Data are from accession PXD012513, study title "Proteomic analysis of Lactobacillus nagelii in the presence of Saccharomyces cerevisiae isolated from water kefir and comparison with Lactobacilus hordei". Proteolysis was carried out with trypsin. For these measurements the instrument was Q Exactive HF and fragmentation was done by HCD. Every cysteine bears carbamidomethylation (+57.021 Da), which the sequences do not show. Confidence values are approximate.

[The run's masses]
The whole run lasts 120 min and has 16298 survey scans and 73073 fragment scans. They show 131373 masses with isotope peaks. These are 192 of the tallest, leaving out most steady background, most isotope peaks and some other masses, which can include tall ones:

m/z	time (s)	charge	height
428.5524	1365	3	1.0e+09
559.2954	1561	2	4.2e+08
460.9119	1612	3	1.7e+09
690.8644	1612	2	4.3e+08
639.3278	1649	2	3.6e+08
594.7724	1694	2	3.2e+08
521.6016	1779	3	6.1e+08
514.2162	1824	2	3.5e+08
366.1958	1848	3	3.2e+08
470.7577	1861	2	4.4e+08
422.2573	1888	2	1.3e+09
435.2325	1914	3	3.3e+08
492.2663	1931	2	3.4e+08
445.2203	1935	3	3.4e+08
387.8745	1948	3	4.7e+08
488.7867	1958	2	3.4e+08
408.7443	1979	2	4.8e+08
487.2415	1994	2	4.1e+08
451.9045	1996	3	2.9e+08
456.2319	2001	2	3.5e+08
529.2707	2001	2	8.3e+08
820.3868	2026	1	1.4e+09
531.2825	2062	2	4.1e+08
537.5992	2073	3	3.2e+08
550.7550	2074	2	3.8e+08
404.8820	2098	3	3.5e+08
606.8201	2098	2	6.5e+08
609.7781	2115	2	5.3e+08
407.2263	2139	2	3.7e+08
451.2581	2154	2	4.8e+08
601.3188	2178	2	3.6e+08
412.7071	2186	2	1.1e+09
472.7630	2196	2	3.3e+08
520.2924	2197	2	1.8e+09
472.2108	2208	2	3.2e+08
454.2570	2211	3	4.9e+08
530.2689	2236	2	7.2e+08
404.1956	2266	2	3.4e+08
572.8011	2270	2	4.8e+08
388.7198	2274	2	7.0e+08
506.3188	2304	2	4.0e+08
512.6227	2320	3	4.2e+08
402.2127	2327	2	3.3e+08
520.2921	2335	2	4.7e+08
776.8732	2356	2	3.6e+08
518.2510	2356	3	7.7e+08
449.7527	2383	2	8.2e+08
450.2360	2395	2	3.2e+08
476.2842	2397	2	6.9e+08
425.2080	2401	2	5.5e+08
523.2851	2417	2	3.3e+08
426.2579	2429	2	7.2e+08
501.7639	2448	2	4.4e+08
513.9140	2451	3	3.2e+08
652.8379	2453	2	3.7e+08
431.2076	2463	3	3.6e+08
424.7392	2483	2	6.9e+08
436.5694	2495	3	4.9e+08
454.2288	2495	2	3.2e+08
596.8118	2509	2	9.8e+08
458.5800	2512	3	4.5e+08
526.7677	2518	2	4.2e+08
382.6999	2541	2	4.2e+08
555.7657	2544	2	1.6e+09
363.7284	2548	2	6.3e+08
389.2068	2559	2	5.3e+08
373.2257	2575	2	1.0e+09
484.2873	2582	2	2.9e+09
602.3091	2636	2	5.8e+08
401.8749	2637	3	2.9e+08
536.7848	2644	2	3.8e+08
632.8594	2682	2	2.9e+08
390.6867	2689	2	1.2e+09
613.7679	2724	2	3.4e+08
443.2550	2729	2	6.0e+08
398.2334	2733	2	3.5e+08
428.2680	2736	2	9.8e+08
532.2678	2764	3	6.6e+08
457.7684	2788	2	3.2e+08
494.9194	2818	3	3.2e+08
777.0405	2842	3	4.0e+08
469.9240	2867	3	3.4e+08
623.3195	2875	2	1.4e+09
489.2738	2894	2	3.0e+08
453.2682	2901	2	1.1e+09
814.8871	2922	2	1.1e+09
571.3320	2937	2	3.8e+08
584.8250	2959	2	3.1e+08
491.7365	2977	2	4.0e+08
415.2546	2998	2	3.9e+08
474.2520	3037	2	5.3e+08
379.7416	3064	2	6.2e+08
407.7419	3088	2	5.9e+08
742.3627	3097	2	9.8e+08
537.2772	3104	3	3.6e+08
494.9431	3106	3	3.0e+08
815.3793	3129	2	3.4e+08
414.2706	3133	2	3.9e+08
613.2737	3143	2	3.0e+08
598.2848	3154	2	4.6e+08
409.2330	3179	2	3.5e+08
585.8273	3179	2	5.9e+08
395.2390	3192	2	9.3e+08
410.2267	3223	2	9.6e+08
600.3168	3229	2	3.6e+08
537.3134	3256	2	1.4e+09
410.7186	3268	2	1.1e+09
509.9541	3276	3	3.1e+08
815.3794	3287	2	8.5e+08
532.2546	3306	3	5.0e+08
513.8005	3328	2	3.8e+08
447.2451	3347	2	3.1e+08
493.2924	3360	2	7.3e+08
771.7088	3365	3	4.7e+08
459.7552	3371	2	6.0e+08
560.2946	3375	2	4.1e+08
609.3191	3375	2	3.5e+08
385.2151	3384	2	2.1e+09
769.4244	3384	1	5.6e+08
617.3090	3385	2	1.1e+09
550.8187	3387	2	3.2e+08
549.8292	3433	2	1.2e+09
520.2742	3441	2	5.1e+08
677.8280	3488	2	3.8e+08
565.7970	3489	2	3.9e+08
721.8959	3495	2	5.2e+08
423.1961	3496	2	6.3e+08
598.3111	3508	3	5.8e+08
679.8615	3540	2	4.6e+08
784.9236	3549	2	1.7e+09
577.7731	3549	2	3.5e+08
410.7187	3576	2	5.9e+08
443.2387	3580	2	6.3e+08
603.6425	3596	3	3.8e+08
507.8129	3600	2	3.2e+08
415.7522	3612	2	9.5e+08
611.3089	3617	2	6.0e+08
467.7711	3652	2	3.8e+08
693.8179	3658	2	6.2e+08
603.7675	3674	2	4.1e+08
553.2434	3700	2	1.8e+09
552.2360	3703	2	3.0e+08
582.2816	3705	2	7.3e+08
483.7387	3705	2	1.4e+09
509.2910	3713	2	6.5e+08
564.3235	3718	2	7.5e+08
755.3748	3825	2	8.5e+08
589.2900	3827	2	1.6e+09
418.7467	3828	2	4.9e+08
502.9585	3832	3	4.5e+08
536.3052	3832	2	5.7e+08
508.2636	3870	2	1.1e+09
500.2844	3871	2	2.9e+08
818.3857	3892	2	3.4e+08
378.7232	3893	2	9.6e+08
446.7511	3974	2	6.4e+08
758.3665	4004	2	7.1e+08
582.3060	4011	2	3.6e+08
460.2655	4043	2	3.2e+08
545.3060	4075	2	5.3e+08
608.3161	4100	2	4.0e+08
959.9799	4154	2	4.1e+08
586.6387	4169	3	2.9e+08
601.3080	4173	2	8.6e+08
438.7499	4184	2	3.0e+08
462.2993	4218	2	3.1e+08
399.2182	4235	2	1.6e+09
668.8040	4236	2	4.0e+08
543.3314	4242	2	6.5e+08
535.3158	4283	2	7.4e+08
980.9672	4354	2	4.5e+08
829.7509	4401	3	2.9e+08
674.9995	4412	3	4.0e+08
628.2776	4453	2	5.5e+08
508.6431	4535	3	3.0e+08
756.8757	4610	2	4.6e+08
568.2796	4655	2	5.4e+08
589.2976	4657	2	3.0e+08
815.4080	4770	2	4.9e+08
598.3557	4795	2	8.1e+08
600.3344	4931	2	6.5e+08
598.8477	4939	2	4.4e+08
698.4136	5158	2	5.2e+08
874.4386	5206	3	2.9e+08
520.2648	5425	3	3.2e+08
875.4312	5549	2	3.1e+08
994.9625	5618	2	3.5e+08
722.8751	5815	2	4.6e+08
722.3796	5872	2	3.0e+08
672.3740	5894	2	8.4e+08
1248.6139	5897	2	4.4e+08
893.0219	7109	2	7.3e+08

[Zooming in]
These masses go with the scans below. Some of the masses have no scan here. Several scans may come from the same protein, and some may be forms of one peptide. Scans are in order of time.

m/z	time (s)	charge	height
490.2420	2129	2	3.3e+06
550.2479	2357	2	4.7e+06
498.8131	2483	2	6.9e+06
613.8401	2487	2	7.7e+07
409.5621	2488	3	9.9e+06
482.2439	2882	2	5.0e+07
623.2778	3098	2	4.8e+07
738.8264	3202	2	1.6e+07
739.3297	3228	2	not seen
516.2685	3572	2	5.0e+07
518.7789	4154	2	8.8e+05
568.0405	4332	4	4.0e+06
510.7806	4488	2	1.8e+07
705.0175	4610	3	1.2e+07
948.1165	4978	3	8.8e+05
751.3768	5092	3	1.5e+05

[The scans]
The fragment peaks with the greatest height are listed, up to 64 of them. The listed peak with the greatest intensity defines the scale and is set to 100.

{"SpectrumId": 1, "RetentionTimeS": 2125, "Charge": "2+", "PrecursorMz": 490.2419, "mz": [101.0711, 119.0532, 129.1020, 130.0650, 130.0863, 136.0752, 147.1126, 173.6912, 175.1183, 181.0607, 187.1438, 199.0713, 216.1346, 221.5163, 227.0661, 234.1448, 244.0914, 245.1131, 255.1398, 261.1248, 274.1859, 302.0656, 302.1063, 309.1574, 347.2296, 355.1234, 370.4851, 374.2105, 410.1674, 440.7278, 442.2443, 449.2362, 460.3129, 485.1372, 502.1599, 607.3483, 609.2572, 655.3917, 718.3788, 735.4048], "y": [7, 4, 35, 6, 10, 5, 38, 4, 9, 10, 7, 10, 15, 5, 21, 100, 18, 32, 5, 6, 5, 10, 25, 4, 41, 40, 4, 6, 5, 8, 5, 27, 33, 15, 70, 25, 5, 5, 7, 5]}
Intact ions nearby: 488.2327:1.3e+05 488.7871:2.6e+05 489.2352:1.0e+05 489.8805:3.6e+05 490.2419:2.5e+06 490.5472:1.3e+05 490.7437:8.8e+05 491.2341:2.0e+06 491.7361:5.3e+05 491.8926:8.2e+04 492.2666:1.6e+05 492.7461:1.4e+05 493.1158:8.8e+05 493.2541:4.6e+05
Ion assignments: 147.1126 (y1), 234.1448 (y2), 347.2296 (y3), 460.3129 (y4), 607.3483 (y5), 735.4048 (y6), 129.1020 (y1-18), 130.0863 (y1-17), 216.1346 (y2-18), 718.3788 (y6-17), 227.0661 (b2-18), 355.1234 (b3-18), 502.1599 (b4-18), 244.0914 (internal DQ), 261.1248 (internal M(ox)L), 374.2105 (internal M(ox)LL), 101.0711 (imm. Q)
Top candidate: EDQM(ox)LLSK
ID confidence: very high, 99%

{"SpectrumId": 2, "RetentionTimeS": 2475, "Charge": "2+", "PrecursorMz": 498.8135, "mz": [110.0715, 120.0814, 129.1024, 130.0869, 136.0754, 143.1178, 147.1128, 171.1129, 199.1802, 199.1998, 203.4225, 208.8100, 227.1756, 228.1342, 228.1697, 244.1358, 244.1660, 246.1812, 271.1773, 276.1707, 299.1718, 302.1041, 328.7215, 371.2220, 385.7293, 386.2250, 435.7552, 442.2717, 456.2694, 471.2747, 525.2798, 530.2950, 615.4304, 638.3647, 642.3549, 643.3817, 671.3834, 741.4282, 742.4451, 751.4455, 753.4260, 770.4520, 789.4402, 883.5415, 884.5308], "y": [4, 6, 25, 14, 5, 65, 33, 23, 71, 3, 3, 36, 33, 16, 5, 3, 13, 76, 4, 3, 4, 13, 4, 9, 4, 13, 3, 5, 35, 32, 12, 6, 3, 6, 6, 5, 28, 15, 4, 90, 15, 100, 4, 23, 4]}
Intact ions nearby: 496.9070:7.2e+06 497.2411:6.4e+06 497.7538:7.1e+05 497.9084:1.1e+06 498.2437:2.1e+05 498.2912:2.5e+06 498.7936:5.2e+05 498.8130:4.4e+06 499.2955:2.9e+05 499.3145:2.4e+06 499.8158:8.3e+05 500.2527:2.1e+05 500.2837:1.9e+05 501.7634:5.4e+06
Ion assignments: 147.1128 (y1), 246.1812 (y2), 671.3834 (y6), 770.4520 (y7), 385.7293 (y7^2+), 883.5415 (y8), 442.2717 (y8^2+), 227.1756 (b2), 751.4455 (b7), 129.1024 (y1-18), 130.0869 (y1-17), 228.1697 (y2-18), 299.1718 (y5-17^2+), 753.4260 (y7-17), 199.1802 (a2)
Top candidate: ILVGRPDVK
ID confidence: very high, 99%

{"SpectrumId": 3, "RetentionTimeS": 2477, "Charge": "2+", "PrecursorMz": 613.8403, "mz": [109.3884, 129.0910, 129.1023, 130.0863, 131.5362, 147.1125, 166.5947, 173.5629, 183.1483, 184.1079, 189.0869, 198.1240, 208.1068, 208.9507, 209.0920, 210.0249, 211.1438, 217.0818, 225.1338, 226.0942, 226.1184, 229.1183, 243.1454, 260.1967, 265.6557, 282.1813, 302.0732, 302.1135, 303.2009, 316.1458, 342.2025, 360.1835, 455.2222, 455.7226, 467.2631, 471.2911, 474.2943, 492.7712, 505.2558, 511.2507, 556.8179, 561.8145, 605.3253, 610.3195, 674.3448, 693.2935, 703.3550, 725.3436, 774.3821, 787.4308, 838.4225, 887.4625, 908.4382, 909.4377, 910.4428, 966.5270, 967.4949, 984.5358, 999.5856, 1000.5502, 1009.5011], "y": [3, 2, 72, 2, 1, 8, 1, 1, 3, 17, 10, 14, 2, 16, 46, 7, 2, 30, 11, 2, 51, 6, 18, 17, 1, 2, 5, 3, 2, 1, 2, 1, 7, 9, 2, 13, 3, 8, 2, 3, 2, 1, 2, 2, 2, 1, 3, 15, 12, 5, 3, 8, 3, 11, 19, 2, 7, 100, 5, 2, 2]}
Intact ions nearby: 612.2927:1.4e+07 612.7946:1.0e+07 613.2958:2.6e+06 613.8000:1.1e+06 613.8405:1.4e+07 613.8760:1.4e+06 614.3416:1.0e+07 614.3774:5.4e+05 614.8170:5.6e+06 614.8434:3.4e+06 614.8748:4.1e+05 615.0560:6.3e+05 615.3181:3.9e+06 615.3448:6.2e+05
Ion assignments: 147.1125 (y1), 260.1967 (y2), 474.2943 (y4), 703.3550 (y6), 984.5358 (y9), 492.7712 (y9^2+), 556.8179 (y10^2+), 243.1454 (b2), 129.1023 (y1-18), 130.0863 (y1-17), 966.5270 (y9-18), 225.1338 (b2-18), 226.1184 (b2-17), 605.3253 (precursor-17^2+), 282.1813 (internal PLA), 511.2507 (internal PLAND), 610.3195 (internal PLANDV)
Top candidate: NKPLANDVDLK
ID confidence: very high, 99%

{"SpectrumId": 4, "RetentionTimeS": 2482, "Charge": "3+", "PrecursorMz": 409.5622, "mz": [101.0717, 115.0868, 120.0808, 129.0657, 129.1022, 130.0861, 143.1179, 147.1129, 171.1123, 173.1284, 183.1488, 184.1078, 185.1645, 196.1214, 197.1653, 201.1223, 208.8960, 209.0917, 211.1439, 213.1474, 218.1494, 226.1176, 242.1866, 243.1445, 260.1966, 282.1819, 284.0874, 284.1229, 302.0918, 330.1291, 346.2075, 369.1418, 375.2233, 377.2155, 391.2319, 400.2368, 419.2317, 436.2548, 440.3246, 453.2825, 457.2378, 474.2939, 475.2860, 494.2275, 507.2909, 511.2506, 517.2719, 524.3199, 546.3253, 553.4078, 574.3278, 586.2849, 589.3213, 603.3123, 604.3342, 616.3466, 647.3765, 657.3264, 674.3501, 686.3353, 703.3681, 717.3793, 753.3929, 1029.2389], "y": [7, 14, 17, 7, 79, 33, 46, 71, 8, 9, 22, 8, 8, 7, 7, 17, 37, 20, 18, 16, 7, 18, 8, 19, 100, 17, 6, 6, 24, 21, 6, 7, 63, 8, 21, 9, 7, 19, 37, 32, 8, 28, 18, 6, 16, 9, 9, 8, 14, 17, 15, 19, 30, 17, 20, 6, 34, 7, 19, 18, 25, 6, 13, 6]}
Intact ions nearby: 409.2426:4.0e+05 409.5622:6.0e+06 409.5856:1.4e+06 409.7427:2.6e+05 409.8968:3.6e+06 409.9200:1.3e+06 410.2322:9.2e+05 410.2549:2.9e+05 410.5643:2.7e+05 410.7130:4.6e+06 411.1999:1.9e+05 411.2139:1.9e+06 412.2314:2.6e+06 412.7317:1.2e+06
Same neutral mass as scan 3, at another charge and at about the same time. Recurring here: that scan's b2, y1, y2, y4 and y6.
Ion assignments: 147.1129 (y1), 260.1966 (y2), 375.2233 (y3), 474.2939 (y4), 589.3213 (y5), 703.3681 (y6), 243.1445 (b2), 453.2825 (b4), 524.3199 (b5), 753.3929 (b7), 129.1022 (y1-18), 130.0861 (y1-17), 242.1866 (y2-18), 686.3353 (y6-17), 226.1176 (b2-17), 436.2548 (b4-17), 507.2909 (b5-17), 282.1819 (internal PLA), 330.1291 (internal DVD), 511.2506 (internal PLAND)
Top candidate: NKPLANDVDLK
ID confidence: very high, 99%

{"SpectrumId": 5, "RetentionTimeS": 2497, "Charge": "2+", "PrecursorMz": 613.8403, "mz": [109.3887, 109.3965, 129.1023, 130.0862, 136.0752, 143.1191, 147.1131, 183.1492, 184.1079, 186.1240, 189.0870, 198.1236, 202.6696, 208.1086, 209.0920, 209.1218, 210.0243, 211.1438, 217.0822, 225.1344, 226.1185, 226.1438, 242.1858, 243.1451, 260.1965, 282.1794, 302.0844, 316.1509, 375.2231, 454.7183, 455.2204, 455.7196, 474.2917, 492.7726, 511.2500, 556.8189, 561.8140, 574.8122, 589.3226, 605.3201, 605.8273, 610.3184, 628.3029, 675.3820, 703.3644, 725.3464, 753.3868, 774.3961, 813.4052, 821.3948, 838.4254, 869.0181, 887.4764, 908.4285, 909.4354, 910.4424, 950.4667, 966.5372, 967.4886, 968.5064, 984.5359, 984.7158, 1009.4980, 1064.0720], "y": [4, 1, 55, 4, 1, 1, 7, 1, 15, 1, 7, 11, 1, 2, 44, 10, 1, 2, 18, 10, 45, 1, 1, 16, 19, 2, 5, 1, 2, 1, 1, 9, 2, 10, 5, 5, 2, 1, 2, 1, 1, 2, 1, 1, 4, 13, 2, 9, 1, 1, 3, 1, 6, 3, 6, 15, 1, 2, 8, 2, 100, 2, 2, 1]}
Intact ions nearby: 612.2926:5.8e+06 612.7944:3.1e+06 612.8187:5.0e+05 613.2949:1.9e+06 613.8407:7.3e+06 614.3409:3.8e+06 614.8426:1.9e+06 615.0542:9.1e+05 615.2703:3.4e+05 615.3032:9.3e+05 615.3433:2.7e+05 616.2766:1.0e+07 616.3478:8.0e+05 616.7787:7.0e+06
Same precursor as scan 3 and at about the same time. The peaks in common include that scan's b2, y1, y2, y4, y6, y9, y9^2+ and y10^2+.
Ion assignments: 147.1131 (y1), 260.1965 (y2), 375.2231 (y3), 474.2917 (y4), 589.3226 (y5), 703.3644 (y6), 774.3961 (y7), 887.4764 (y8), 984.5359 (y9), 492.7726 (y9^2+), 556.8189 (y10^2+), 243.1451 (b2), 753.3868 (b7), 967.4886 (b9), 129.1023 (y1-18), 130.0862 (y1-17), 242.1858 (y2-18), 966.5372 (y9-18), 225.1344 (b2-18), 226.1185 (b2-17), 950.4667 (b9-17), 605.3201 (precursor-17^2+), 183.1492 (internal PL-28), 211.1438 (internal PL), 282.1794 (internal PLA), 511.2500 (internal PLAND), 610.3184 (internal PLANDV), 605.8273 (precursor-17^2+ isotope)
Top candidate: NKPLANDVDLK
ID confidence: very high, 99%

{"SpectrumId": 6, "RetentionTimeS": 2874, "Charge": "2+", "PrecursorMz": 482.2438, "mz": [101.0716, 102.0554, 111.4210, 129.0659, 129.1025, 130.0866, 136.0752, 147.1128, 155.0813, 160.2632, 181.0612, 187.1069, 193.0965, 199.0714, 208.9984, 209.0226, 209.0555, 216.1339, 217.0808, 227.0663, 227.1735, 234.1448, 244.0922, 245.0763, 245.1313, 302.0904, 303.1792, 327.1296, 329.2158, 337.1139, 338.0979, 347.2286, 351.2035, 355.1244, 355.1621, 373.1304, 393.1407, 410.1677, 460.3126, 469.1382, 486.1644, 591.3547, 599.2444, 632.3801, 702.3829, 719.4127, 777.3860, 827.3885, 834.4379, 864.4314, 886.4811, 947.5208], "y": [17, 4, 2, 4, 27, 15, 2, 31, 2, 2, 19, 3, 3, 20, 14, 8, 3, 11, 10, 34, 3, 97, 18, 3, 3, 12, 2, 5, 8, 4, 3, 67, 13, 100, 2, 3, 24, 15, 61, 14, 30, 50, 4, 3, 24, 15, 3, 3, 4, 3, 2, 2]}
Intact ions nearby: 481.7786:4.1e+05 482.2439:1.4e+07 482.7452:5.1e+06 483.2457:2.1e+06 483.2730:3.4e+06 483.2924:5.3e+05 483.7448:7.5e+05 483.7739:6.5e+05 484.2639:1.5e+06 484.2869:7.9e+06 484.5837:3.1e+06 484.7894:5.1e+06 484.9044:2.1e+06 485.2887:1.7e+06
Relative to scan 1, this peptide measures about 16.00 Da lighter. Shared peaks include scan 1's y1, y2, y3 and y4. Moved by the same mass: scan 1's y5 to 591.3547, y6 to 719.4127.
Ion assignments: 147.1128 (y1), 234.1448 (y2), 347.2286 (y3), 460.3126 (y4), 591.3547 (y5), 719.4127 (y6), 834.4379 (y7), 245.0763 (b2), 129.1025 (y1-18), 130.0866 (y1-17), 216.1339 (y2-18), 329.2158 (y3-18), 702.3829 (y6-17), 351.2035 (y6-18^2+), 227.0663 (b2-18), 355.1244 (b3-18), 486.1644 (b4-18), 599.2444 (b5-18), 102.0554 (a1), 217.0808 (a2), 227.1735 (internal LL), 244.0922 (internal DQ), 245.1313 (internal ML), 101.0716 (imm. Q)
Top candidate: EDQMLLSK
ID confidence: very high, 99%

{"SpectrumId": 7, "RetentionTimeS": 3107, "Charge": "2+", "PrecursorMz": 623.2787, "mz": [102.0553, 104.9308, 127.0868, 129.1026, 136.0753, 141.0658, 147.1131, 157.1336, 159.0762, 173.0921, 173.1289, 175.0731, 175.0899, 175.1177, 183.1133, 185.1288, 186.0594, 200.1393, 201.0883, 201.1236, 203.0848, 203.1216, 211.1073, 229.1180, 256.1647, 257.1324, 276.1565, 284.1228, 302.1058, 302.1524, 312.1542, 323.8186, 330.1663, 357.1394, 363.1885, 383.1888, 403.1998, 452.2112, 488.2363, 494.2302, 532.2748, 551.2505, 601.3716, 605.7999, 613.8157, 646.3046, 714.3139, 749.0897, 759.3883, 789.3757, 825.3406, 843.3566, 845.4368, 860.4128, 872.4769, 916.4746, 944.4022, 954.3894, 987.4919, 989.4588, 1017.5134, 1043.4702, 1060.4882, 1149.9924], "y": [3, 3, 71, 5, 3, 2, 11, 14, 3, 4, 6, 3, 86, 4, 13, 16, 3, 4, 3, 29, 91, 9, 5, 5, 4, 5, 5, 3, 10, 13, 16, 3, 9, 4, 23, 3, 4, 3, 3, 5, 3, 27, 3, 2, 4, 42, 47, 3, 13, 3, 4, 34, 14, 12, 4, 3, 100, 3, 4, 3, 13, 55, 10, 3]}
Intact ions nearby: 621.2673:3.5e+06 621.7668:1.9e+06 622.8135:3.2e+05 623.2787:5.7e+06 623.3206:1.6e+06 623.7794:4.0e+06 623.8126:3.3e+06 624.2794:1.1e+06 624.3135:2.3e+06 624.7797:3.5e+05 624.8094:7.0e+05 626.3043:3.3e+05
Ion assignments: 147.1131 (y1), 276.1565 (y2), 363.1885 (y3), 494.2302 (y4), 551.2505 (y5), 714.3139 (y6), 843.3566 (y7), 944.4022 (y8), 1043.4702 (y9), 203.0848 (b2), 302.1524 (b3), 403.1998 (b4), 129.1026 (y1-18), 825.3406 (y7-18), 175.0899 (a2), 173.1289 (internal VT-28), 183.1133 (internal VT-18), 201.1236 (internal VT), 102.0553 (imm. E), 136.0753 (imm. Y)
Top candidate: AMVTEYGMSEK
ID confidence: very high, 99%
Apparently also in the isolation window: EVTADEVNAAVK (2+), giving 229.1180 (b2), 330.1663 (b3), 601.3716 (y6), 845.4368 (y8), 916.4746 (y9)

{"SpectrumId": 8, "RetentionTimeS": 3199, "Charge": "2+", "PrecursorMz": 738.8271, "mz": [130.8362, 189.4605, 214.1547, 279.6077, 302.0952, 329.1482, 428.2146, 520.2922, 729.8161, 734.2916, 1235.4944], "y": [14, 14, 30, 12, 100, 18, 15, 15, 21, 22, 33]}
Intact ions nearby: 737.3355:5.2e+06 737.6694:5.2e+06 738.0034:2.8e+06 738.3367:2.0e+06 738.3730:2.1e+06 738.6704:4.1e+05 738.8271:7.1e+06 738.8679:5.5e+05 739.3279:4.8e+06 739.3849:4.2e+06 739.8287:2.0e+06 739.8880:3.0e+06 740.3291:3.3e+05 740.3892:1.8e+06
Ion assignments: 734.2916 (y6), 1235.4944 (y11), 428.2146 (b4), 214.1547 (a2), 729.8161 (precursor-18^2+)
Top candidate: QIDASDLDEAEDR
ID confidence: very low, 35%
Other possibilities: QIDASDIDEAEDR [very low, 35%]
I/L variants: identical fragment masses.

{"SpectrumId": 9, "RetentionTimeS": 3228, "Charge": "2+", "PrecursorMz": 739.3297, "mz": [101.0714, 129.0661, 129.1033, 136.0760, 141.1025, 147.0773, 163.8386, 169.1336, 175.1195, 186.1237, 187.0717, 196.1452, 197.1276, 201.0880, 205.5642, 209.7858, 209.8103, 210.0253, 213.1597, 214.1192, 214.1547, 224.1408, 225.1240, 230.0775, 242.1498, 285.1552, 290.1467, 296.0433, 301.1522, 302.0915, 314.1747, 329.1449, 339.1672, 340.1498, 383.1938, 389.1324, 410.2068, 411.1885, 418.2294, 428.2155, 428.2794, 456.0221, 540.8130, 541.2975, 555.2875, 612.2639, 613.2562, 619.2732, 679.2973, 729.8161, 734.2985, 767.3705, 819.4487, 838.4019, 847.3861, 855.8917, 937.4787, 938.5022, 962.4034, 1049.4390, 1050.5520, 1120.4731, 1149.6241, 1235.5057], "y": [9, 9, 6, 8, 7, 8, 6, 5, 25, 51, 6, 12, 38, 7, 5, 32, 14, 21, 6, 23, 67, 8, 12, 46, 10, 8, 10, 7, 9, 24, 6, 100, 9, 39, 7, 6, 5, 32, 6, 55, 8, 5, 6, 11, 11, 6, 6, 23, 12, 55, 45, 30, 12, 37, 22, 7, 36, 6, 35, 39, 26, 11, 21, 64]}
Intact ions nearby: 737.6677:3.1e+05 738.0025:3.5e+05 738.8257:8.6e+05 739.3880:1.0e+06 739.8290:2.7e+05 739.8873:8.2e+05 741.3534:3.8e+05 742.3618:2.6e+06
Ion assignments: 175.1195 (y1), 290.1467 (y2), 619.2732 (y5), 734.2985 (y6), 847.3861 (y7), 962.4034 (y8), 1049.4390 (y9), 1120.4731 (y10), 1235.5057 (y11), 242.1498 (b2), 428.2155 (b4), 224.1408 (b2-18), 225.1240 (b2-17), 339.1672 (b3-18), 340.1498 (b3-17), 410.2068 (b4-18), 411.1885 (b4-17), 612.2639 (b6-18), 613.2562 (b6-17), 101.0714 (a1), 214.1547 (a2), 729.8161 (precursor-18^2+), 187.0717 (internal DA), 201.0880 (internal EA), 389.1324 (internal DASD)
Top candidate: QIDASDIDEAEDR with an M+1 precursor
ID confidence: moderate, 75%
Other possibilities: QIDASDLDEAEDR with an M+1 precursor [very low, 25%]
I/L variants: identical fragment masses.

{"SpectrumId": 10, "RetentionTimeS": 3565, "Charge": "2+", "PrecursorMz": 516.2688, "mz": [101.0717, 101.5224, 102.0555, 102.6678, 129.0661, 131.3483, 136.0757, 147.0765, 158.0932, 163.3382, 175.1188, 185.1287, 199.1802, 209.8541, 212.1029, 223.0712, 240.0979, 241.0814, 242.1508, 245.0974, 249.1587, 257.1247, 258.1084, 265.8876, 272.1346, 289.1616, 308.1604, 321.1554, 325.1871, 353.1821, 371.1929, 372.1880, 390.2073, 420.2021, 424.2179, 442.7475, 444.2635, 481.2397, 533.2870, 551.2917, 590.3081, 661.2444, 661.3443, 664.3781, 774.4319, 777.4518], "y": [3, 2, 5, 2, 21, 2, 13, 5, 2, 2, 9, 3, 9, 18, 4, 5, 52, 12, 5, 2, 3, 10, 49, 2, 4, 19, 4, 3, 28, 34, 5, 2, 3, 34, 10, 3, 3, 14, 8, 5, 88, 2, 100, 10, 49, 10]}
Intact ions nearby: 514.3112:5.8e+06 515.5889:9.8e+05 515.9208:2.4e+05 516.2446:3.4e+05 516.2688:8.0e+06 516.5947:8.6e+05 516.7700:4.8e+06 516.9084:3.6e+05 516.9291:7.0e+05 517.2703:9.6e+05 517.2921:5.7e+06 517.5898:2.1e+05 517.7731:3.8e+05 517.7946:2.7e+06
Ion assignments: 175.1188 (y1), 289.1616 (y3), 420.2021 (y4), 533.2870 (y5), 590.3081 (y6), 661.3443 (y7), 774.4319 (y8), 258.1084 (b2), 371.1929 (b3), 158.0932 (y1-17), 272.1346 (y3-17), 240.0979 (b2-18), 241.0814 (b2-17), 353.1821 (b3-18), 424.2179 (b4-18), 481.2397 (b5-18), 102.0555 (a1), 129.0661 (internal AG), 185.1287 (internal IA), 242.1508 (internal QI), 101.0717 (imm. Q)
Top candidate: EQIAGLMGGR
ID confidence: very high, 99%

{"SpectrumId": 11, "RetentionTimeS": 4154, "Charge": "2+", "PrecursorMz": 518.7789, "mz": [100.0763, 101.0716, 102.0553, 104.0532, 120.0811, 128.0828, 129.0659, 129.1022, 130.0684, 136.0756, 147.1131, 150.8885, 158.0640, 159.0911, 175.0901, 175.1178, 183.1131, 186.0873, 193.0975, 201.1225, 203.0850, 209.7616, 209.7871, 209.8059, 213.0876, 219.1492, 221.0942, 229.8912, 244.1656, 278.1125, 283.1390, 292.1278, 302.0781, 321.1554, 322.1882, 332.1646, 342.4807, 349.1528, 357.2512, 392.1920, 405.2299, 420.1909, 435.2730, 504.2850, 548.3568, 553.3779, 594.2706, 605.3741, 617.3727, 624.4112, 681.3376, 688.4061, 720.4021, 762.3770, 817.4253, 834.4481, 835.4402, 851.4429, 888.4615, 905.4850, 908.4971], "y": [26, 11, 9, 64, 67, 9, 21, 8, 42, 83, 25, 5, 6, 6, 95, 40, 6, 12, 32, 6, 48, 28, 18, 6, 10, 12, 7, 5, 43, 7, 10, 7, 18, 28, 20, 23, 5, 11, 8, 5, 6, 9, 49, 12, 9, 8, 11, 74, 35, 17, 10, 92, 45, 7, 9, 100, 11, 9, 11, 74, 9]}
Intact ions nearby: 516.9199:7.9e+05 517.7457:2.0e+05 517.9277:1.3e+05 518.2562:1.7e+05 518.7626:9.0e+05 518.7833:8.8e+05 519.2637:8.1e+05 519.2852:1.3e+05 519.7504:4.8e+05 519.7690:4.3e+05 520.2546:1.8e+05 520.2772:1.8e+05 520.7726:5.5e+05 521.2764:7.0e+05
Ion assignments: 147.1131 (y1), 244.1656 (y2), 357.2512 (y3), 504.2850 (y4), 617.3727 (y5), 688.4061 (y6), 908.4971 (y8), 129.0659 (b2), 186.0873 (b3), 349.1528 (b4), 420.1909 (b5), 129.1022 (y1-18), 624.4112 (y6-64), 834.4481 (y7-17), 101.0716 (a2), 321.1554 (a4), 392.1920 (a5), 278.1125 (internal GGY), 292.1278 (internal GYA), 332.1646 (internal AIM(ox)), 104.0532 (imm. M), 136.0756 (imm. Y)
Top candidate: AGGYAIM(ox)LPK
ID confidence: very high, 99%
Apparently also in the isolation window: MANDGIIFR (2+), giving 175.1178 (y1), 203.0850 (b2), 322.1882 (y2), 435.2730 (y3), 548.3568 (y4), 605.3741 (y5), 720.4021 (y6), 905.4850 (y8)

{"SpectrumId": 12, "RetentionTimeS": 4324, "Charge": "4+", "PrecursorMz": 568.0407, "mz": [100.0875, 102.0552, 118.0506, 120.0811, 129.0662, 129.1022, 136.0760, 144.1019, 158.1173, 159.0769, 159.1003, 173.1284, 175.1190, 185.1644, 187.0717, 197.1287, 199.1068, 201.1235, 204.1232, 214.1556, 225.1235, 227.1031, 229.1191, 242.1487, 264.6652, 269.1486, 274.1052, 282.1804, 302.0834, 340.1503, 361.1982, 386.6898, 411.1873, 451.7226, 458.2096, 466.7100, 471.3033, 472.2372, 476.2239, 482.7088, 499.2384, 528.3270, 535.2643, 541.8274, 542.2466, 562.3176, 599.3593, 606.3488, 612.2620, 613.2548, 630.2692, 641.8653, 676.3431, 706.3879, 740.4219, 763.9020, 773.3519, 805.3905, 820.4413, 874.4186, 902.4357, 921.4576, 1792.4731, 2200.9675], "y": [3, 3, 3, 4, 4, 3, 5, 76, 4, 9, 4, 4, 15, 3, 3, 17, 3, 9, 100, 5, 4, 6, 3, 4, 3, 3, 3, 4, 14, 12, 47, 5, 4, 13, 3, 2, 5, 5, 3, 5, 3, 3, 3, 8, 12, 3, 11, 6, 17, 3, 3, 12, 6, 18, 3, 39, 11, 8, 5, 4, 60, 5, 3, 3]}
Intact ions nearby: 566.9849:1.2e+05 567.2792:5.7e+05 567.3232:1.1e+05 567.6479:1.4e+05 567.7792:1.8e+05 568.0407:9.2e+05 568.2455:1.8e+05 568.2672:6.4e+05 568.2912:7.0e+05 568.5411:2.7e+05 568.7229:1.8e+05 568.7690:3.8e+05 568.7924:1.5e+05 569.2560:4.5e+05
Ion assignments: 175.1190 (y1), 471.3033 (y4), 528.3270 (y5), 264.6652 (y5^2+), 599.3593 (y6), 541.8274 (y10^2+), 606.3488 (y11^2+), 641.8653 (y12^2+), 706.3879 (y13^2+), 763.9020 (y14^2+), 820.4413 (y15^2+), 921.4576 (y17^2+), 242.1487 (b2), 630.2692 (b6), 225.1235 (b2-17), 340.1503 (b3-17), 411.1873 (b4-17), 612.2620 (b6-18), 613.2548 (b6-17), 214.1556 (a2), 274.1052 (internal DAS), 102.0552 (imm. E)
Top candidate: QIDASDLDEAEDRVIAGPAKR
ID confidence: low, 50%
Other possibilities: QIDASDIDEAEDRVIAGPAKR [low, 50%]
I/L variants: identical fragment masses.

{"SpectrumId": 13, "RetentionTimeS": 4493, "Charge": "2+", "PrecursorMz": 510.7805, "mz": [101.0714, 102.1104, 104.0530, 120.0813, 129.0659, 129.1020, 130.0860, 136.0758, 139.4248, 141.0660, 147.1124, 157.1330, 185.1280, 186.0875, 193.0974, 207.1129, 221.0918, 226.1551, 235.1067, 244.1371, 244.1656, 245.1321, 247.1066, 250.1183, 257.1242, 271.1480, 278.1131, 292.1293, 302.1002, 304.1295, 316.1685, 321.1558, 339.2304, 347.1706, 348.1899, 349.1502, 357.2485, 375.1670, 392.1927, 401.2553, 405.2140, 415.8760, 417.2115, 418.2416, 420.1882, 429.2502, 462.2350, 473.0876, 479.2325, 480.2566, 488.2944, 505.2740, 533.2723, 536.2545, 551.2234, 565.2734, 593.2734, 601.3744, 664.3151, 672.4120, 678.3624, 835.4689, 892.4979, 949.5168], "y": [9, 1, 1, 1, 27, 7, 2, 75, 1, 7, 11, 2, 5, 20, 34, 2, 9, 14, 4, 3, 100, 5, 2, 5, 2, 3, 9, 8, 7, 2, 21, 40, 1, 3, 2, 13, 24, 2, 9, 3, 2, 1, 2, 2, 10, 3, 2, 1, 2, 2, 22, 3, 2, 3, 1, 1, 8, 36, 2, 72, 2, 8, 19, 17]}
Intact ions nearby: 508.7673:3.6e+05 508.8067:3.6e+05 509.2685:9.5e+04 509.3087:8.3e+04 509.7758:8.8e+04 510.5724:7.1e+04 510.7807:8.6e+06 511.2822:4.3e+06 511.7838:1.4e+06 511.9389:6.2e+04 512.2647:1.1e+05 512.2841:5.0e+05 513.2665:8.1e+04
Against scan 11, the neutral mass is about 16.00 Da lighter. Shared peaks include that scan's b2, b3, b4, b5, y1, y2 and y3. Shifted by that mass: that scan's y4 to 488.2944, y5 to 601.3744, y6 to 672.4120, y8 to 892.4979.
Ion assignments: 147.1124 (y1), 244.1656 (y2), 357.2485 (y3), 488.2944 (y4), 601.3744 (y5), 672.4120 (y6), 835.4689 (y7), 418.2416 (y7^2+), 892.4979 (y8), 949.5168 (y9), 129.0659 (b2), 186.0875 (b3), 349.1502 (b4), 420.1882 (b5), 533.2723 (b6), 664.3151 (b7), 129.1020 (y1-18), 130.0860 (y1-17), 226.1551 (y2-18), 101.0714 (a2), 321.1558 (a4), 392.1927 (a5), 505.2740 (a6), 157.1330 (internal AI-28), 185.1280 (internal AI), 193.0974 (internal GY-28), 207.1129 (internal YA-28), 221.0918 (internal GY), 235.1067 (internal YA), 245.1321 (internal IM), 278.1131 (internal GGY), 292.1293 (internal GYA), 316.1685 (internal AIM), 348.1899 (internal YAI), 405.2140 (internal GYAI), 429.2502 (internal AIML), 479.2325 (internal YAIM), 104.0530 (imm. M), 136.0758 (imm. Y)
Top candidate: AGGYAIMLPK
ID confidence: very high, 99%

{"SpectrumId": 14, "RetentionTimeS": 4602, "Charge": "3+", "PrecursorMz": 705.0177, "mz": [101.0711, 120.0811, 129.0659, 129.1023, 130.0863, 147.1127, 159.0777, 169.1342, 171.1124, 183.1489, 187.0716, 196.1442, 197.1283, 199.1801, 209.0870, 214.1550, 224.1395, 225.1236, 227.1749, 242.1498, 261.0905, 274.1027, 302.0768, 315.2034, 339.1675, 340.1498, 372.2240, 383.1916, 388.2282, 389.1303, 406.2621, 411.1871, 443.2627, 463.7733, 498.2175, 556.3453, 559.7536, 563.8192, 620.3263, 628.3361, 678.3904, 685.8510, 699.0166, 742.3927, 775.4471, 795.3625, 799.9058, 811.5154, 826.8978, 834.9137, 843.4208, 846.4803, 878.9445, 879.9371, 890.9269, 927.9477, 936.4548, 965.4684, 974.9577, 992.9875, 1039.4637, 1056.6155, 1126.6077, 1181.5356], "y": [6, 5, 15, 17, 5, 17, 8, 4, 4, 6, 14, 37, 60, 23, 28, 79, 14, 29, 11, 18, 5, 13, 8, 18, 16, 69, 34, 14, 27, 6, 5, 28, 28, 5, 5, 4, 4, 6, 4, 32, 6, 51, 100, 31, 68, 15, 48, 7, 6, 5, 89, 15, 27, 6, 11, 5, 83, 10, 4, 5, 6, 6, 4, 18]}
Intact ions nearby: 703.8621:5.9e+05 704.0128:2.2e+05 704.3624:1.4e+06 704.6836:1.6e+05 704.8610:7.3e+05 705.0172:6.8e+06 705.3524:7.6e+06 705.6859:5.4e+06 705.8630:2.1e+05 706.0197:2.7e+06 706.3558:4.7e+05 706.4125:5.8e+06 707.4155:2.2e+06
Ion assignments: 147.1127 (y1), 315.2034 (y3), 372.2240 (y4), 443.2627 (y5), 556.3453 (y6), 811.5154 (y8), 406.2621 (y8^2+), 463.7733 (y9^2+), 563.8192 (y11^2+), 628.3361 (y12^2+), 685.8510 (y13^2+), 742.3927 (y14^2+), 799.9058 (y15^2+), 843.4208 (y16^2+), 878.9445 (y17^2+), 936.4548 (y18^2+), 992.9875 (y19^2+), 242.1498 (b2), 129.1023 (y1-18), 130.0863 (y1-17), 834.9137 (y16-17^2+), 927.9477 (y18-17^2+), 224.1395 (b2-18), 225.1236 (b2-17), 339.1675 (b3-18), 340.1498 (b3-17), 411.1871 (b4-17), 498.2175 (b5-17), 826.8978 (b15-18^2+), 890.9269 (b17-18^2+), 974.9577 (b19-18^2+), 101.0711 (a1), 214.1550 (a2), 699.0166 (precursor-18^3+), 129.0659 (internal AG), 159.0777 (internal AS), 187.0716 (internal DA), 274.1027 (internal DAS), 389.1303 (internal DASD)
Top candidate: QIDASDLDEAEDRVIAGPAK
ID confidence: low, 50%
Other possibilities: QIDASDIDEAEDRVIAGPAK [low, 50%]
I/L variants: identical fragment masses.

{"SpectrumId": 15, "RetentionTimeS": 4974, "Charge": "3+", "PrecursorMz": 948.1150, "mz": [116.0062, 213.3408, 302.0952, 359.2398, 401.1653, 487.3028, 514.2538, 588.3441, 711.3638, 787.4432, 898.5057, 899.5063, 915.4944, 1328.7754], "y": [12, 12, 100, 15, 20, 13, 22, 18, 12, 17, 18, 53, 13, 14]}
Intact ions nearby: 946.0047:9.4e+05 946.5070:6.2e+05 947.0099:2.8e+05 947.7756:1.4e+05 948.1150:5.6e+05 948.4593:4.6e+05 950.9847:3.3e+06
Ion assignments: 359.2398 (y3), 487.3028 (y4), 588.3441 (y5), 787.4432 (y7), 915.4944 (y8), 401.1653 (b4), 514.2538 (b5)
Top candidate: AAEEIIYNEQSSGASNDFQQATQLAR with an M+1 precursor
ID confidence: high, 85%

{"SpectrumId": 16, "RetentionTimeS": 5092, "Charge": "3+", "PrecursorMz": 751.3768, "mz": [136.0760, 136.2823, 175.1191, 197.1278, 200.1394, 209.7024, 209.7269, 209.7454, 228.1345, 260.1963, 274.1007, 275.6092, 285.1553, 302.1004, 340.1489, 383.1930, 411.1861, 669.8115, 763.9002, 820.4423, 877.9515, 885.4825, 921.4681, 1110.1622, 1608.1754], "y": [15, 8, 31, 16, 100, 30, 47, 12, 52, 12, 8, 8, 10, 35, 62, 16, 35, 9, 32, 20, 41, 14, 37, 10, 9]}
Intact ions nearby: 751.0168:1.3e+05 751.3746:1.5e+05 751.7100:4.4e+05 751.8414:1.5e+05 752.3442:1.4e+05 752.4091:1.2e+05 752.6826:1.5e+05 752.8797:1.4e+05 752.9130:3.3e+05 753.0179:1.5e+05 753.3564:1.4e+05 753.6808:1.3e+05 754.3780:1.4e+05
Ion assignments: 175.1191 (y1), 763.9002 (y14^2+), 820.4423 (y15^2+), 877.9515 (y16^2+), 921.4681 (y17^2+), 340.1489 (b3), 411.1861 (b4), 197.1278 (a2), 383.1930 (a4), 200.1394 (internal AK), 274.1007 (internal DAS)
Top candidate: (pyro)-QIDASDLDEAEDRVIAGPAKR
ID confidence: low, 45%
Other possibilities: (pyro)-QIDASDIDEAEDRVIAGPAKR [low, 45%]
I/L variants: identical fragment masses.

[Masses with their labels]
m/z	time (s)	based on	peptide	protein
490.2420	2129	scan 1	EDQM(ox)LLSK	ftsH
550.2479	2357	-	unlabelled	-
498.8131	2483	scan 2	ILVGRPDVK	ftsH
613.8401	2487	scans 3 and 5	NKPLANDVDLK	ftsH
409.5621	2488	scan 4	NKPLANDVDLK	ftsH
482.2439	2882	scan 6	EDQMLLSK	ftsH
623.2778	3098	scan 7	AMVTEYGMSEK	ftsH
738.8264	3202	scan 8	QIDASDLDEAEDR (only a guess)	ftsH, if the peptide is right
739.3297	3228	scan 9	QIDASDIDEAEDR with an M+1 precursor (I or L uncertain)	ftsH
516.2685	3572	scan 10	EQIAGLMGGR	ftsH
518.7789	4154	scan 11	AGGYAIM(ox)LPK	ftsH
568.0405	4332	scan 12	QIDASDLDEAEDRVIAGPAKR (I or L uncertain)	ftsH
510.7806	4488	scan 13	AGGYAIMLPK	ftsH
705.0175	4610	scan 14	QIDASDLDEAEDRVIAGPAK (I or L uncertain)	ftsH
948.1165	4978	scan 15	AAEEIIYNEQSSGASNDFQQATQLAR with an M+1 precursor	ftsH
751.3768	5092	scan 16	(pyro)-QIDASDLDEAEDRVIAGPAKR (I or L uncertain)	ftsH

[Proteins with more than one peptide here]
- Scans 1, 2, 3, 4, 5, 6, 7, 9, 10, 11, 12, 13, 14, 15 and 16: 10 peptides of ATP-dependent zinc metalloprotease FtsH (ftsH, A0A3S6QMJ7, Liquorilactobacillus hordei). These scans cover residues 353-361, 373-383, 415-435, 478-495 and 500-546 of its 685 residues. Scan 8 may belong here too.